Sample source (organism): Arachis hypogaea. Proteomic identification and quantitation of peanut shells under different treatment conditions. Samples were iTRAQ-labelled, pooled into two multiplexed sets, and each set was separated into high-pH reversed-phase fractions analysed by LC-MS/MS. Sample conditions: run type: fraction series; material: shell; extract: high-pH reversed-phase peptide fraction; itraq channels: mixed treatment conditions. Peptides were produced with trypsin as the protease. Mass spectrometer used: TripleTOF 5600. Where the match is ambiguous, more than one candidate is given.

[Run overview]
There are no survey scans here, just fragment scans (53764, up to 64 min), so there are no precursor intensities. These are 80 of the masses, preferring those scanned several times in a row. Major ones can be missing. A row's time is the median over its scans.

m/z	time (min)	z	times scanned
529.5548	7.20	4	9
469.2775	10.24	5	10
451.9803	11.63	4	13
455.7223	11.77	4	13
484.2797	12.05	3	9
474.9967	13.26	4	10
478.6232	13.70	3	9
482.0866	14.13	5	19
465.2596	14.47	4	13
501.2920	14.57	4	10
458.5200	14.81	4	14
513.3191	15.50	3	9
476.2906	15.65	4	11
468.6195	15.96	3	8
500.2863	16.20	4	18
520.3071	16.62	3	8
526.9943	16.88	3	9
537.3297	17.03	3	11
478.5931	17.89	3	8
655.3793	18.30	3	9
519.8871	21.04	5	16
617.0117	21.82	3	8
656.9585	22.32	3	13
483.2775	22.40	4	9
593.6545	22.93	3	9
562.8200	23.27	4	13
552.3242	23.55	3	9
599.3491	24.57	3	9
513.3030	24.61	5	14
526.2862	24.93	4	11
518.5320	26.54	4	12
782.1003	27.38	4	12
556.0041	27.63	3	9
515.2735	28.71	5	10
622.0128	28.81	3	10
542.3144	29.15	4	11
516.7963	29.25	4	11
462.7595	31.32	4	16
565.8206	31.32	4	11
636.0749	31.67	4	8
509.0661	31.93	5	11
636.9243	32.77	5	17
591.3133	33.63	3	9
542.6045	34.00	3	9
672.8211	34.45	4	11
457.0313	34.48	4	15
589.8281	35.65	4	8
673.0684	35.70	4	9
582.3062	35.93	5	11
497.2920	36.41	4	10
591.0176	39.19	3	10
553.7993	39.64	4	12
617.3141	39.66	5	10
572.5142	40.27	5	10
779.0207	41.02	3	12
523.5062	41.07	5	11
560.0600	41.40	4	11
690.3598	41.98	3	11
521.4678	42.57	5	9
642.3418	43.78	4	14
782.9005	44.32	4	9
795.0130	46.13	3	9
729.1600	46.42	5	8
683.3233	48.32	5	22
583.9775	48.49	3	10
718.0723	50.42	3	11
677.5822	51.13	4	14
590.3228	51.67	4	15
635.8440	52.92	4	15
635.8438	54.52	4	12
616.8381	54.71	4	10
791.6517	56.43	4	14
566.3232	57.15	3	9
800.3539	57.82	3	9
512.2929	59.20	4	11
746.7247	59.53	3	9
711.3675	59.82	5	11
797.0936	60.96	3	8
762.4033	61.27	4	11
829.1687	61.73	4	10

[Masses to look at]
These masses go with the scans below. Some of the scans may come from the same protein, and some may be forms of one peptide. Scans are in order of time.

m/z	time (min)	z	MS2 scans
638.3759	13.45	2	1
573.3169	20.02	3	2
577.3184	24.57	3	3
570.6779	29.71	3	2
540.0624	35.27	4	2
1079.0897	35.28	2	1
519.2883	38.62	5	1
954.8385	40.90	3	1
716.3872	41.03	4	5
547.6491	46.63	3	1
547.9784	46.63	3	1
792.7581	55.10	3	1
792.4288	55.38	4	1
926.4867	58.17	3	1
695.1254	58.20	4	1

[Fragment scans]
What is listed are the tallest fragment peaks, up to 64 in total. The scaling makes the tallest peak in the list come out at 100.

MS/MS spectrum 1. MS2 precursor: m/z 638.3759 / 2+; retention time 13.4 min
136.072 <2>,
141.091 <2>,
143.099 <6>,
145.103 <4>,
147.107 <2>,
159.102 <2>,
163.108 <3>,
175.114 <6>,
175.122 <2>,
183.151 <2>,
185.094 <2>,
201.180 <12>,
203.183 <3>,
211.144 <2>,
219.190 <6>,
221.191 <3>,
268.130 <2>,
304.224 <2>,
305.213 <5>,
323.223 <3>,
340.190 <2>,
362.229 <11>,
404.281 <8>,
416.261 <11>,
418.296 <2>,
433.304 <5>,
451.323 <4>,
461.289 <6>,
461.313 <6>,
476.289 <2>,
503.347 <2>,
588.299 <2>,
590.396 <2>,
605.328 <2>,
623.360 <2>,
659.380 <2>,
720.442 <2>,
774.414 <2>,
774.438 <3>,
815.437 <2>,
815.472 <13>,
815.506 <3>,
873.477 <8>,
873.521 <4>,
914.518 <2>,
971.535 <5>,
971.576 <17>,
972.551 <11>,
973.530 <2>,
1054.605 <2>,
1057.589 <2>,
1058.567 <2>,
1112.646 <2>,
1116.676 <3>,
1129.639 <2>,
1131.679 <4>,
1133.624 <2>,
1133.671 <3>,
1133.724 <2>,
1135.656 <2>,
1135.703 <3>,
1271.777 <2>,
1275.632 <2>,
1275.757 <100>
Peak annotations: 175.122 = y1, 476.289 = y4, 605.328 = y5, 815.472 = y7, 914.518 = y8, 362.229 = b1, 461.313 = b2, 588.299 = y5-NH3, 433.304 = a2, 305.213 = intact tag
ID: (itraq8)-GVPIETSLR (fairly high, 90%)
Protein: Pre-mRNA-splicing factor SYF1 (Ahy_A09g046414, A0A445BPQ0)

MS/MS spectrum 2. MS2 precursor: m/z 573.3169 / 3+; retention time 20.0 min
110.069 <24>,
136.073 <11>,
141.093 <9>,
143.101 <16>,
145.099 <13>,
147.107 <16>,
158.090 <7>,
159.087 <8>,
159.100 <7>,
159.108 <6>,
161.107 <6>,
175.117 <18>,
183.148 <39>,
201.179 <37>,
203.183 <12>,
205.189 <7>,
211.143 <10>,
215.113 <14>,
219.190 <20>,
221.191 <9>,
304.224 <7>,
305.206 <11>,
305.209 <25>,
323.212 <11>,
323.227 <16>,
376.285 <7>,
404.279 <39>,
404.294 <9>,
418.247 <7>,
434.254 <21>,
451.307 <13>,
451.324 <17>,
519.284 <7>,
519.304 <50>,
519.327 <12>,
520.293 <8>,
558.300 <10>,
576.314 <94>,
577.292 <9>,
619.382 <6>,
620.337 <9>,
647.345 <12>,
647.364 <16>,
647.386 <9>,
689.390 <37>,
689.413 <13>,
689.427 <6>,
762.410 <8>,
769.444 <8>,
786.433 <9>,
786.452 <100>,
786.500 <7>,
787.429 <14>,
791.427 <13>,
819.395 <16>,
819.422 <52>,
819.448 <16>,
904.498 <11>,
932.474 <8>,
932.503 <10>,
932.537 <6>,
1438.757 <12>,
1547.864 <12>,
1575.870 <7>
Peak annotations: 175.117 = y1, 418.247 = y4, 519.284 = y5, 576.314 = y6, 689.390 = y7, 786.452 = y8, 404.279 = b1, 519.304 = b2, 647.364 = b3, 819.422 = b5, 932.503 = b6, 158.090 = y1-NH3, 215.113 = y2-NH3, 558.300 = y6-H2O, 376.285 = a1, 619.382 = a3, 904.498 = a6, 183.148 = int. LP-CO, 211.143 = int. LP
ID: (itraq8)-VDQN(deam)GLPLGTSVGR (fairly high, 90%)
Protein: Legume lectin domain-containing protein (Ahy_A07g036504, A0A445CGB9)

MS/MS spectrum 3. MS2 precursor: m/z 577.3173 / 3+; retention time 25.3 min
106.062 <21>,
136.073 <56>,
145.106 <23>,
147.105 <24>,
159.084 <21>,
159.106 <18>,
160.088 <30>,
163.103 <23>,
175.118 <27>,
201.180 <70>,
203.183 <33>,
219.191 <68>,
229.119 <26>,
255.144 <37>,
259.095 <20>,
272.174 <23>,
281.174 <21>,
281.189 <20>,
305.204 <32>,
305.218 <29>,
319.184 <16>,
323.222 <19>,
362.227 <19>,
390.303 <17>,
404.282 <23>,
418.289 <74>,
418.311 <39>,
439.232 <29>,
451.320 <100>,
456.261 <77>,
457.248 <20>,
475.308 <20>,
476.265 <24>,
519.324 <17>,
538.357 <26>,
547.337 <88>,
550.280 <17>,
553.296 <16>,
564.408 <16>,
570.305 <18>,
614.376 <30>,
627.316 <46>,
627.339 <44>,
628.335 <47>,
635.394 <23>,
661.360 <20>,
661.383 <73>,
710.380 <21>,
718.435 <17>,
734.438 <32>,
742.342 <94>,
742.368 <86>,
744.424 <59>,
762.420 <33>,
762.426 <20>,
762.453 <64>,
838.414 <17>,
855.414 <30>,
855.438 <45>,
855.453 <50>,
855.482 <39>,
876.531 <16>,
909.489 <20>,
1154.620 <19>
Peak annotations: 175.118 = y1, 272.174 = y2, 456.261 = y4, 570.305 = y5, 627.316 = y6, 742.342 = y7, 855.438 = y8, 418.289 = b1, 547.337 = b2, 661.383 = b3, 762.426 = b4, 255.144 = y2-NH3, 439.232 = y4-NH3, 838.414 = y8-NH3, 744.424 = b4-H2O, 390.303 = a1, 734.438 = a4
ID: (itraq8)-LENTLLDGNPSPR (high, 99%)
Protein: non-specific serine/threonine protein kinase (Ahy_A01g003036, A0A445ARV9)

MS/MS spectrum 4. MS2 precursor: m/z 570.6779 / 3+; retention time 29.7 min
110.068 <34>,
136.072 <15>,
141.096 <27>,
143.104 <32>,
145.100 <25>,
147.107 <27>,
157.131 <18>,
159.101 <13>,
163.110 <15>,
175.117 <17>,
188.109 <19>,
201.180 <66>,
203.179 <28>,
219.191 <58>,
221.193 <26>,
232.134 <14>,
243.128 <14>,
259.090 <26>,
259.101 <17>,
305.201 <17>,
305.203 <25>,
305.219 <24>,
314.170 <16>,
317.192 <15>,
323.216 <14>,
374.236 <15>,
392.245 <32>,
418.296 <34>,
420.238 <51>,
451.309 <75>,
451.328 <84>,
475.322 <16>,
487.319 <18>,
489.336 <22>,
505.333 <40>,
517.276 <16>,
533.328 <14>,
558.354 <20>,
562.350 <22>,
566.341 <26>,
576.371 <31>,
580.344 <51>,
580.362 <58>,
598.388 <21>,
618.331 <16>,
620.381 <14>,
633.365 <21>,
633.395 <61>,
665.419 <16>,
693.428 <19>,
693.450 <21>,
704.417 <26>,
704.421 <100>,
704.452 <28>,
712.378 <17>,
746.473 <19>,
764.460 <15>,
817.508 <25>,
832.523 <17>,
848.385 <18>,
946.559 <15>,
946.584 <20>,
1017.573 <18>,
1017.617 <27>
Peak annotations: 580.362 = y2, 693.450 = y3, 392.245 = b1, 505.333 = b2, 633.395 = b3, 704.421 = b4, 817.508 = b5, 946.559 = b6, 1017.573 = b7, 562.350 = y2-H2O, 746.473 = y4-H2O, 374.236 = y4-NH3 2+, 487.319 = b2-H2O, 314.170 = int. ALE
ID: (itraq8)-SLQALEAIEK(itraq8) (high, 99%)
Protein: Uncharacterized protein (Ahy_A01g004675, A0A445EWS6)

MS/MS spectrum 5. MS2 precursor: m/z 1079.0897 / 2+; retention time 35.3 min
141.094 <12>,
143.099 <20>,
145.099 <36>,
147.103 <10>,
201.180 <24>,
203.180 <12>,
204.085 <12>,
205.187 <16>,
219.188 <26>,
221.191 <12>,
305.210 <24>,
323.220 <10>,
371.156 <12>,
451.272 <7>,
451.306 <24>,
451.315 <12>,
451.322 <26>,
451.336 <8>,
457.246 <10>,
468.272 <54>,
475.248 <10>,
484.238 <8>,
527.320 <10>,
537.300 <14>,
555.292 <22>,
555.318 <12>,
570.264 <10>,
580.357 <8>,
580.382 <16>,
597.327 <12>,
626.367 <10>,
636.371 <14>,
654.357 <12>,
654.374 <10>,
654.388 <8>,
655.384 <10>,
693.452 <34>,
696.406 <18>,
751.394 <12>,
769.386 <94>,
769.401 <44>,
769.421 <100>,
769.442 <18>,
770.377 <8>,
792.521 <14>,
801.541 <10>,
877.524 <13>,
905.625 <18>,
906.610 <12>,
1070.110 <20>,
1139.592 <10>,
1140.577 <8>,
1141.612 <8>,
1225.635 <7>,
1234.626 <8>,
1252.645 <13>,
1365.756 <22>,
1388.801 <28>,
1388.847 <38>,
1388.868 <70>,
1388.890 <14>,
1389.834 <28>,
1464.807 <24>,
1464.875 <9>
Peak annotations: 451.315 = y1, 580.357 = y2, 693.452 = y3, 792.521 = y4, 1388.847 = y10, 468.272 = b1, 555.318 = b2, 654.374 = b3, 769.401 = b4, 1252.645 = b9, 1365.756 = b10, 1464.807 = b11, 537.300 = b2-H2O, 636.371 = b3-H2O, 751.394 = b4-H2O, 1234.626 = b9-H2O, 527.320 = a2, 1070.110 = precursor-H2O 2+, 371.156 = int. PSGE, 597.327 = int. PSGEIL
ID: (itraq8)-YSVDPSGEILVLEK(itraq8) (high, 99%)
Protein: Uncharacterized protein (Ahy_A10g046936, A0A445B100)

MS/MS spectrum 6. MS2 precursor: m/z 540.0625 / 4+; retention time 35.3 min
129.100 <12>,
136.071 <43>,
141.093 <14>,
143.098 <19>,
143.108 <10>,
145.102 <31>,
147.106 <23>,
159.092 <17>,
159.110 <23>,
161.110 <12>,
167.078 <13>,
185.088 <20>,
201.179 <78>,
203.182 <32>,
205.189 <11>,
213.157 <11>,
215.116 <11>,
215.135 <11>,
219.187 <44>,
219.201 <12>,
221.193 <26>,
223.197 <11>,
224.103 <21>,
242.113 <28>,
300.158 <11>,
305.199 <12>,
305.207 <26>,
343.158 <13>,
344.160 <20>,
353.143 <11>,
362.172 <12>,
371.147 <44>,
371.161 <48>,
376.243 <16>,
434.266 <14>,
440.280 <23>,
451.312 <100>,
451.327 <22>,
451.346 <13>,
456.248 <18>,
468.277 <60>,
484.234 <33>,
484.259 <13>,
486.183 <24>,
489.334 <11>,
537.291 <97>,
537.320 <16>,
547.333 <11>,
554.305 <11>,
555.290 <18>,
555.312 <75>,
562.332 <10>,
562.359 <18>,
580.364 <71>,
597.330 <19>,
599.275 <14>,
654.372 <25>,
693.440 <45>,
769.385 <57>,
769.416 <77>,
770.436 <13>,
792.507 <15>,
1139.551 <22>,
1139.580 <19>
The same neutral mass as scan 5, in a different charge state and at about the same time. Recurring here: scan 5's b1, b2, b3, b4, y1, y2, y3 and y4.
Peak annotations: 451.312 = y1, 580.364 = y2, 693.440 = y3, 792.507 = y4, 468.277 = b1, 555.312 = b2, 654.372 = b3, 769.416 = b4, 1139.551 = b8, 562.359 = y2-H2O, 537.291 = b2-H2O, 440.280 = a1, 224.103 = int. PSG-H2O, 242.113 = int. PSG, 300.158 = int. GEI
ID: (itraq8)-YSVDPSGEILVLEK(itraq8) (high, 99%)
Protein: Uncharacterized protein (Ahy_A10g046936, A0A445B100)

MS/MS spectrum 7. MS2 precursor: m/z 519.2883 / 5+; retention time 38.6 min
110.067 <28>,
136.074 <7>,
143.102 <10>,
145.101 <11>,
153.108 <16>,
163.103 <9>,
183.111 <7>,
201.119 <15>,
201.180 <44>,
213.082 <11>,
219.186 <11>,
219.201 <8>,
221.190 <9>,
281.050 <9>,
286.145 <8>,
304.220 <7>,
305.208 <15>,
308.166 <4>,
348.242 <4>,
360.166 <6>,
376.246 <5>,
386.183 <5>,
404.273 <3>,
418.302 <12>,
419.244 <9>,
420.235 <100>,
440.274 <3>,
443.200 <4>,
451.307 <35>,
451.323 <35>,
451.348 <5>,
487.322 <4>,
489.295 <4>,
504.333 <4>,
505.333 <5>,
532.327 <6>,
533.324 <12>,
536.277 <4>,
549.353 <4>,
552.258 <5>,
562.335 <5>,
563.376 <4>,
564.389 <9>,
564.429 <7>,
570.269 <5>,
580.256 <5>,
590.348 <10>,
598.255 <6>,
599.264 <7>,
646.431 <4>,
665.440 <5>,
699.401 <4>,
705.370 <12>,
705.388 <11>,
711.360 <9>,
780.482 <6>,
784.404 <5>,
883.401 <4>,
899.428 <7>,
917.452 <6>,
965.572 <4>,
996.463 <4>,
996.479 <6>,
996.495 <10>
Peak annotations: 451.323 = y1, 665.440 = y3, 420.235 = b1, 533.324 = b2, 590.348 = b3, 705.370 = b4, 917.452 = b6, 784.404 = b5-H2O, 899.428 = b6-H2O, 505.333 = a2, 386.183 = int. FTH
ID: (itraq8)-DIGDPDFTHIGIDINTLK(itraq8) (fairly high, 90%)
Protein: Legume lectin domain-containing protein (Ahy_A07g036504, A0A445CGB9)

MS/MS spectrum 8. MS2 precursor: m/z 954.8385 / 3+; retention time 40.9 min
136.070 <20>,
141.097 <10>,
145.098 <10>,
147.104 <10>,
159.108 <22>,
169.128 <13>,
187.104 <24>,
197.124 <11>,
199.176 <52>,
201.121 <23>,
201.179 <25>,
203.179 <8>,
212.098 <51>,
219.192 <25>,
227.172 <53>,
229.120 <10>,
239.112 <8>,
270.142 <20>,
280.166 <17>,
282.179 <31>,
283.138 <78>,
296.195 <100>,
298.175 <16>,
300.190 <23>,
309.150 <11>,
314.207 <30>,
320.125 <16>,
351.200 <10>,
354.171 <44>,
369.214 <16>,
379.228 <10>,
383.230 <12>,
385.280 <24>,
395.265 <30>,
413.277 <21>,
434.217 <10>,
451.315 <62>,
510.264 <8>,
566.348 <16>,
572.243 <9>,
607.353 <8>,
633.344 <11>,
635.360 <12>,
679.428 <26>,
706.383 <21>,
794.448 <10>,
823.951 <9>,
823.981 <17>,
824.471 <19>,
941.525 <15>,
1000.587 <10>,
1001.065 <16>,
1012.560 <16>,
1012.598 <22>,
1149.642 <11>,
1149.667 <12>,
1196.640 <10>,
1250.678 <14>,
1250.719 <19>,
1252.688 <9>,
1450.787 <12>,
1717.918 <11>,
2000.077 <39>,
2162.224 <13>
Peak annotations: 451.315 = y1, 566.348 = y2, 679.428 = y3, 794.448 = y4, 941.525 = y5, 1012.560 = y6, 1149.642 = y7, 1250.678 = y8, 1450.787 = y10, 823.951 = y12 2+, 1717.918 = y13, 2000.077 = y16, 227.172 = b2, 314.207 = b3, 413.277 = b4, 296.195 = b3-H2O, 395.265 = b4-H2O, 385.280 = a4, 280.166 = int. PVT-H2O, 282.179 = int. LSV-H2O, 283.138 = int. PNA, 298.175 = int. PVT, 300.190 = int. LSV, 369.214 = int. APVT
ID: ILSVISSYPNAAPVTVTHAFDLDK(itraq8) (high, 99%)
Protein: Legume lectin domain-containing protein (Ahy_A07g036504, A0A445CGB9)

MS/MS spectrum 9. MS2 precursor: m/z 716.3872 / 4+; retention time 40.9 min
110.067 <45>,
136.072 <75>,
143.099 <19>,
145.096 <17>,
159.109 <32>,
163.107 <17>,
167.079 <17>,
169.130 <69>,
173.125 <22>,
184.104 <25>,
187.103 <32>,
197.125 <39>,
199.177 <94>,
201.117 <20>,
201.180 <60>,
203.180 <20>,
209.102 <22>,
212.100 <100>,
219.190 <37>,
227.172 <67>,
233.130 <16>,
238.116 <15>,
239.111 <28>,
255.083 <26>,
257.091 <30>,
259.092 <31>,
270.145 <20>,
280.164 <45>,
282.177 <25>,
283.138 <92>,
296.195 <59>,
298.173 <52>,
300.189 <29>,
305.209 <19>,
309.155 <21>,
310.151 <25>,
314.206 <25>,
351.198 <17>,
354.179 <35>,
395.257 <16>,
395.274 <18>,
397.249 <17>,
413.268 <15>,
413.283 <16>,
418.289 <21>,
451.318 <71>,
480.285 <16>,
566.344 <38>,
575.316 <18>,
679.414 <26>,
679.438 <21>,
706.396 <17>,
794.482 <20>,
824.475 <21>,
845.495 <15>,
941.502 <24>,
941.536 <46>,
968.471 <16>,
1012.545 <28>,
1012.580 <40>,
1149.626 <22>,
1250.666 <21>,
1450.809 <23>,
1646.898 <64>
The same neutral mass as scan 8, at another charge and at about the same time. Shared peaks include scan 8's y1, y2, y3, y5, y6, y7, y8 and y10.
Peak annotations: 451.318 = y1, 566.344 = y2, 679.438 = y3, 941.536 = y5, 1012.545 = y6, 1149.626 = y7, 575.316 = y7 2+, 1250.666 = y8, 1450.809 = y10, 1646.898 = y12, 227.172 = b2, 314.206 = b3, 413.283 = b4, 296.195 = b3-H2O, 199.177 = a2, 280.164 = int. PVT-H2O, 283.138 = int. PNA, 298.173 = int. PVT, 310.151 = int. THA, 354.179 = int. PNAA
ID: ILSVISSYPNAAPVTVTHAFDLDK(itraq8) (high, 99%)
Protein: Legume lectin domain-containing protein (Ahy_A07g036504, A0A445CGB9)

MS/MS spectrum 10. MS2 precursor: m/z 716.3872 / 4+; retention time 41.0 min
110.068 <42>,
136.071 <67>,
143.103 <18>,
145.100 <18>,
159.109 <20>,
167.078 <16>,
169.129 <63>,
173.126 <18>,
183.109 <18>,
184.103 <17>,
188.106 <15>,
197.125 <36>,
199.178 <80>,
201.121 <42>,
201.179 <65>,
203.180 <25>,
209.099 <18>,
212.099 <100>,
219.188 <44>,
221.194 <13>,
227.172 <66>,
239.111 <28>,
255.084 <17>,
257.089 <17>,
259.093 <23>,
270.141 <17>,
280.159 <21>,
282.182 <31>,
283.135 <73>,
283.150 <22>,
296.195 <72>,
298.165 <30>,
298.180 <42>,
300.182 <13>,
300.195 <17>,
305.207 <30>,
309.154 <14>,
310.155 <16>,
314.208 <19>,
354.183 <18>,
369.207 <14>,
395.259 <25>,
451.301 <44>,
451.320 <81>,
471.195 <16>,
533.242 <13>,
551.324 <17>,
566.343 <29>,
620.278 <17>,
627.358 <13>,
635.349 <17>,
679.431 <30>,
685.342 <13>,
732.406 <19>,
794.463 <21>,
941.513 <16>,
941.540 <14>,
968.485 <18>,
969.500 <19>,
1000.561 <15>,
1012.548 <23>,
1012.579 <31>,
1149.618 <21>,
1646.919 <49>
Same precursor as scan 9 and at about the same time. Shared peaks include scan 9's b2, b3, y1, y2, y3, y6, y7 and y12.
Peak annotations: 451.320 = y1, 566.343 = y2, 679.431 = y3, 794.463 = y4, 941.513 = y5, 1012.548 = y6, 1149.618 = y7, 1646.919 = y12, 1000.561 = y16 2+, 227.172 = b2, 314.208 = b3, 296.195 = b3-H2O, 395.259 = b4-H2O, 199.178 = a2, 635.349 = int. PVTVTH
ID: ILSVISSYPNAAPVTVTHAFDLDK(itraq8) (fairly high, 90%)
Protein: Legume lectin domain-containing protein (Ahy_A07g036504, A0A445CGB9)

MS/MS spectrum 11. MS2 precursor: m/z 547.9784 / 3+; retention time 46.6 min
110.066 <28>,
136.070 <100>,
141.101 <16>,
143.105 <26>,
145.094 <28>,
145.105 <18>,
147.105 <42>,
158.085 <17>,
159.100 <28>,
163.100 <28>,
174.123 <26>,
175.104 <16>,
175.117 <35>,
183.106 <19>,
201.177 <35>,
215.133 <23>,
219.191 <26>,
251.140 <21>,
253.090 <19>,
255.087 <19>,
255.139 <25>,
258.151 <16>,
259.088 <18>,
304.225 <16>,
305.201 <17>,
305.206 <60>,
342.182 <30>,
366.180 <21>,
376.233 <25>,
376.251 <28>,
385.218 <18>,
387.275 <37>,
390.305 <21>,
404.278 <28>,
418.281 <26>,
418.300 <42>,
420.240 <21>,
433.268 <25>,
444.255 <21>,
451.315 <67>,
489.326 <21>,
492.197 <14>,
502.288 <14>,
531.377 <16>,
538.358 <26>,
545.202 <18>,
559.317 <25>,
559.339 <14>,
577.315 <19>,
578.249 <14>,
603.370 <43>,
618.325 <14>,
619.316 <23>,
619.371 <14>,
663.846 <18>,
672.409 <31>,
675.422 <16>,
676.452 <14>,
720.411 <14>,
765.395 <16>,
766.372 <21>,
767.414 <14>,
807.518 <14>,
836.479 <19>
Peak annotations: 175.117 = y1, 387.275 = y3, 502.288 = y4, 559.317 = y5, 672.409 = y6, 418.300 = b1, 531.377 = b2, 675.422 = b4, 390.305 = a1
ID: (itraq8)-IISGMYLGDIVR at M+1 (fairly high, 85%) or (itraq8)-LISGMYLGDIVR at M+1 (very low, 5%)
These differ only by I and L, which have the same mass.
Protein: Pre-mRNA-splicing factor SYF1 (Ahy_A09g046414, A0A445BPQ0)

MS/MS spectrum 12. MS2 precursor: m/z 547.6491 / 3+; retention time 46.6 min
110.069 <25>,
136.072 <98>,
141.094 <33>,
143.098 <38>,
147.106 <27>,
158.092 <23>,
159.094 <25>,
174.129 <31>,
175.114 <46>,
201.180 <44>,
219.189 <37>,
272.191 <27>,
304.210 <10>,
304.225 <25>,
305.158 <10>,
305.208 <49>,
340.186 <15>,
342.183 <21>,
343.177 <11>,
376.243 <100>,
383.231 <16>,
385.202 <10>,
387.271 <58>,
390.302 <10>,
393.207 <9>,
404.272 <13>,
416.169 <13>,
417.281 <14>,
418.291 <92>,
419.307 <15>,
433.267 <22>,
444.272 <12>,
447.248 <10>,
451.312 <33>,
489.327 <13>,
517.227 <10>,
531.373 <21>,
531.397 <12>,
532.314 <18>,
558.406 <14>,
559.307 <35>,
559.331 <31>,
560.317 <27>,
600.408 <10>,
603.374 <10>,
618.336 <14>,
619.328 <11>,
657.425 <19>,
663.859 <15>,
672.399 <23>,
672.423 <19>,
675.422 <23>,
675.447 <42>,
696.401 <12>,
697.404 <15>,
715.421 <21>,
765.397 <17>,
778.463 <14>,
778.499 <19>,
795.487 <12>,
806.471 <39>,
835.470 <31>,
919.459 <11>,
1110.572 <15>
Peak annotations: 387.271 = y3, 559.331 = y5, 672.399 = y6, 835.470 = y7, 1110.572 = y10, 418.291 = b1, 531.373 = b2, 675.422 = b4, 806.471 = b5, 158.092 = y1-NH3, 600.408 = b3-H2O, 657.425 = b4-H2O, 390.302 = a1
ID: (itraq8)-LISGMYLGDIVR (medium, 65%) or (itraq8)-IISGMYLGDIVR (very low, 30%)
These differ only by I and L, which have the same mass.
Protein: Pre-mRNA-splicing factor SYF1 (Ahy_A09g046414, A0A445BPQ0)

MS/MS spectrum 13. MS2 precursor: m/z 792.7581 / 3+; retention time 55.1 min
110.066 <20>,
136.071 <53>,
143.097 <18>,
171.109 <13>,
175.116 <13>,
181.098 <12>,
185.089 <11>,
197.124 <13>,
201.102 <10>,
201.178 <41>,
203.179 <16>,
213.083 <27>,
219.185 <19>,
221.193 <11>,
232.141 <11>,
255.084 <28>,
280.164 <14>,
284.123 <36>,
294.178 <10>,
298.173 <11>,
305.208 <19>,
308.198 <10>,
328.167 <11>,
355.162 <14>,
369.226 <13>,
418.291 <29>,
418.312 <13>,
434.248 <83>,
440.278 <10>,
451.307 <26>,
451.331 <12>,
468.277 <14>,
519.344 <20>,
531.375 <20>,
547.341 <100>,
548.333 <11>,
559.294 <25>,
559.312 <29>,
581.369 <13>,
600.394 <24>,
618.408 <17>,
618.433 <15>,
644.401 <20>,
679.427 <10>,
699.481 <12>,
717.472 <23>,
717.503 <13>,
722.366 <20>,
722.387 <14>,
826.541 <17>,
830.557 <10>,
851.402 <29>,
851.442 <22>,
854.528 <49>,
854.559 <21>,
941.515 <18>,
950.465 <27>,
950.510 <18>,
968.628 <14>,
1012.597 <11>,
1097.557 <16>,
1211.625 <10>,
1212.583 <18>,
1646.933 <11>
Peak annotations: 175.116 = y1, 232.141 = y2, 559.294 = y5, 722.366 = y6, 851.402 = y7, 950.465 = y8, 1097.557 = y9, 434.248 = b1, 547.341 = b2, 644.401 = b3, 854.528 = b5, 519.344 = a2, 308.198 = int. LPP, 328.167 = int. PMV
ID: (itraq8)-ELPPLPTLNFVEYPMVGR (high, 99%)
Protein: Pre-mRNA-splicing factor (Ahy_B03g062402, A0A444ZU52)

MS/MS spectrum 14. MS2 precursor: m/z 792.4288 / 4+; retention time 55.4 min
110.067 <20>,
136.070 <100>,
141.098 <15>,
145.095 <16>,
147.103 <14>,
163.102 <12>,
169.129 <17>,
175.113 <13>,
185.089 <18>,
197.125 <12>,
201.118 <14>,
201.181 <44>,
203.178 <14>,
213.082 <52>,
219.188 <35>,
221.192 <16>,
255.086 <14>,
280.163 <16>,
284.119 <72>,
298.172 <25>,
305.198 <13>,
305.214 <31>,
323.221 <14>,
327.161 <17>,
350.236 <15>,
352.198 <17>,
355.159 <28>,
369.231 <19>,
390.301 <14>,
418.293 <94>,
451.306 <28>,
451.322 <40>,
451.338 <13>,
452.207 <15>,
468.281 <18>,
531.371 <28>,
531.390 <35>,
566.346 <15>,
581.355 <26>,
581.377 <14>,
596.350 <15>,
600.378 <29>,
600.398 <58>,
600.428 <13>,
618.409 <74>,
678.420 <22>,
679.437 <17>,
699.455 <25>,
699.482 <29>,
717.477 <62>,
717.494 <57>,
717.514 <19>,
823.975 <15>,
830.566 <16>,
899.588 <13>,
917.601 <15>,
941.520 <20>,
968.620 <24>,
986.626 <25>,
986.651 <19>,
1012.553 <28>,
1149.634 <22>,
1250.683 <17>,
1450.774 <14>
Compared with scan 9, this peptide measures about 304.17 Da heavier. Shared peaks include scan 9's y1, y2, y3, y5, y6, y7 and y8.
Peak annotations: 451.322 = y1, 566.346 = y2, 679.437 = y3, 941.520 = y5, 1012.553 = y6, 1149.634 = y7, 1250.683 = y8, 1450.774 = y10, 418.293 = b1, 531.390 = b2, 618.409 = b3, 717.477 = b4, 830.566 = b5, 917.601 = b6, 600.398 = b3-H2O, 699.482 = b4-H2O, 899.588 = b6-H2O, 986.626 = b7-H2O, 390.301 = a1, 305.214 = intact tag
ID: (itraq8)-ILSVISSYPNAAPVTVTHAFDLDK(itraq8) (high, 99%)
Protein: Legume lectin domain-containing protein (Ahy_A07g036504, A0A445CGB9)

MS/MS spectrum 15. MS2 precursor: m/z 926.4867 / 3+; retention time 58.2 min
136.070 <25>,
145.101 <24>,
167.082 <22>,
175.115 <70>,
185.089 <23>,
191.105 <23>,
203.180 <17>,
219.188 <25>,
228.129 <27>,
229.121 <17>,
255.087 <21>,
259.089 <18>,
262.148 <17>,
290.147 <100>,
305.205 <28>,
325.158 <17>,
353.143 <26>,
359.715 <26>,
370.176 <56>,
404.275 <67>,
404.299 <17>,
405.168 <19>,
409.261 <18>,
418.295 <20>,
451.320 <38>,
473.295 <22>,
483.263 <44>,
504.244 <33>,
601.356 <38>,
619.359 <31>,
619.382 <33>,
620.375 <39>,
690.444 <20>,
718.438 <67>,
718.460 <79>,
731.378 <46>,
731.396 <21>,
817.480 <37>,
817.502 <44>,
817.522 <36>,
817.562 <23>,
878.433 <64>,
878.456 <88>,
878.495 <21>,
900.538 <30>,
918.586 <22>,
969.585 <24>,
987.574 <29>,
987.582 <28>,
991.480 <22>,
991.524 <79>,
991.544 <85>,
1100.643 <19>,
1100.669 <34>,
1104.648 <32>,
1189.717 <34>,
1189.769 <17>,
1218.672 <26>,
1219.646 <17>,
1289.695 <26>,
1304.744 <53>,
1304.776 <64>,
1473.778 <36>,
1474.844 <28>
Peak annotations: 290.147 = y2, 405.168 = y3, 504.244 = y4, 731.378 = y7, 878.433 = y8, 991.524 = y9, 1289.695 = y12, 1473.778 = y14, 404.275 = b1, 619.382 = b3, 718.438 = b4, 817.502 = b5, 1189.717 = b9, 1304.744 = b10, 878.456 = y17-NH3 2+, 473.295 = b2-H2O, 601.356 = b3-H2O, 900.538 = b6-H2O, 987.574 = b7-H2O, 1100.669 = b8-H2O, 690.444 = a4, 370.176 = int. PSAN
ID: (itraq8)-VSQVVTSLADPSANIIFGAVVDDR (high, 99%)
Protein: Uncharacterized protein (Ahy_A01g004675, A0A445EWS6)

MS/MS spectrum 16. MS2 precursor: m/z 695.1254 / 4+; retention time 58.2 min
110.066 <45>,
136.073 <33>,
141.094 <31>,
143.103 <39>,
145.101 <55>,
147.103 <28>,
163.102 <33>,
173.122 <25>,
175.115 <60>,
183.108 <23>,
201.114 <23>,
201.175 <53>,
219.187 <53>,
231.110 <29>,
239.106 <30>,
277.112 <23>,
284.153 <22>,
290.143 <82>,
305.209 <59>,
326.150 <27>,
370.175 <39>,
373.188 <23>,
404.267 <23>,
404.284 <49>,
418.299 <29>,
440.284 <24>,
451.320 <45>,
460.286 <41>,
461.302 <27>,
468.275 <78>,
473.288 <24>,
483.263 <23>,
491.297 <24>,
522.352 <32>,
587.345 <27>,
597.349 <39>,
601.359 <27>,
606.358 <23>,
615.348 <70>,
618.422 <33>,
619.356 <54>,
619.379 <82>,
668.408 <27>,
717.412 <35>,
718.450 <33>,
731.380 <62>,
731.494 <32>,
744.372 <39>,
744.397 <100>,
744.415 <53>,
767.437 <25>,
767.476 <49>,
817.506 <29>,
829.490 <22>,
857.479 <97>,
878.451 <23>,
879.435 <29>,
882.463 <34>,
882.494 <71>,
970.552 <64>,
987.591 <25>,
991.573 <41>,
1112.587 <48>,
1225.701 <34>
The same neutral mass as scan 15, in a different charge state and at about the same time. The peaks in common include that scan's b1, b3, b4, b5, y2, y7 and y8.
Peak annotations: 290.143 = y2, 731.380 = y7, 878.451 = y8, 404.284 = b1, 619.379 = b3, 718.450 = b4, 817.506 = b5, 601.359 = b3-H2O, 987.591 = b7-H2O
ID: (itraq8)-VSQVVTSLADPSANIIFGAVVDDR (fairly high, 90%)
Protein: Uncharacterized protein (Ahy_A01g004675, A0A445EWS6)

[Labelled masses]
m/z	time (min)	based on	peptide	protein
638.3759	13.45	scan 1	(itraq8)-GVPIETSLR	Pre-mRNA-splicing factor SYF1 (A0A445BPQ0)
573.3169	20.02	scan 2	(itraq8)-VDQN(deam)GLPLGTSVGR	Legume lectin domain-containing protein (A0A445CGB9)
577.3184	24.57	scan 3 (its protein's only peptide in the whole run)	(itraq8)-LENTLLDGNPSPR	non-specific serine/threonine protein kinase (A0A445ARV9) (rests on one peptide)
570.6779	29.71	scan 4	(itraq8)-SLQALEAIEK(itraq8)	Uncharacterized protein (A0A445EWS6)
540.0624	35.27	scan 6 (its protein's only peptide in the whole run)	(itraq8)-YSVDPSGEILVLEK(itraq8)	Uncharacterized protein (A0A445B100) (rests on one peptide)
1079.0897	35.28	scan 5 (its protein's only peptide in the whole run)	(itraq8)-YSVDPSGEILVLEK(itraq8)	Uncharacterized protein (A0A445B100) (rests on one peptide)
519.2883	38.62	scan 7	(itraq8)-DIGDPDFTHIGIDINTLK(itraq8)	Legume lectin domain-containing protein (A0A445CGB9)
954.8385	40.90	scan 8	ILSVISSYPNAAPVTVTHAFDLDK(itraq8)	Legume lectin domain-containing protein (A0A445CGB9)
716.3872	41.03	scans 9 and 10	ILSVISSYPNAAPVTVTHAFDLDK(itraq8)	Legume lectin domain-containing protein (A0A445CGB9)
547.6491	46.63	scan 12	(itraq8)-LISGMYLGDIVR (I or L uncertain)	Pre-mRNA-splicing factor SYF1 (A0A445BPQ0)
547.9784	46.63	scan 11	(itraq8)-IISGMYLGDIVR at M+1	Pre-mRNA-splicing factor SYF1 (A0A445BPQ0)
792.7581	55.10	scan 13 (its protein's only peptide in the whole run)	(itraq8)-ELPPLPTLNFVEYPMVGR	Pre-mRNA-splicing factor (A0A444ZU52) (rests on one peptide)
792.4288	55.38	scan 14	(itraq8)-ILSVISSYPNAAPVTVTHAFDLDK(itraq8)	Legume lectin domain-containing protein (A0A445CGB9)
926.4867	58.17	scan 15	(itraq8)-VSQVVTSLADPSANIIFGAVVDDR	Uncharacterized protein (A0A445EWS6)
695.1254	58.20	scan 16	(itraq8)-VSQVVTSLADPSANIIFGAVVDDR	Uncharacterized protein (A0A445EWS6)

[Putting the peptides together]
- Scans 1, 11 and 12: 3 peptides of Pre-mRNA-splicing factor SYF1 (Ahy_A09g046414, A0A445BPQ0). These scans cover residues 284-292 and 1366-1377 of its 1581 residues.
- Scans 2, 7, 8, 9, 10 and 14: 3 peptides of Legume lectin domain-containing protein (Ahy_A07g036504, A0A445CGB9). These scans cover residues 38-51, 134-151 and 178-201 of its 239 residues.
- Scans 4, 15 and 16: 2 peptides of Uncharacterized protein (Ahy_A01g004675, A0A445EWS6). These scans cover residues 195-204 and 329-352 of its 420 residues.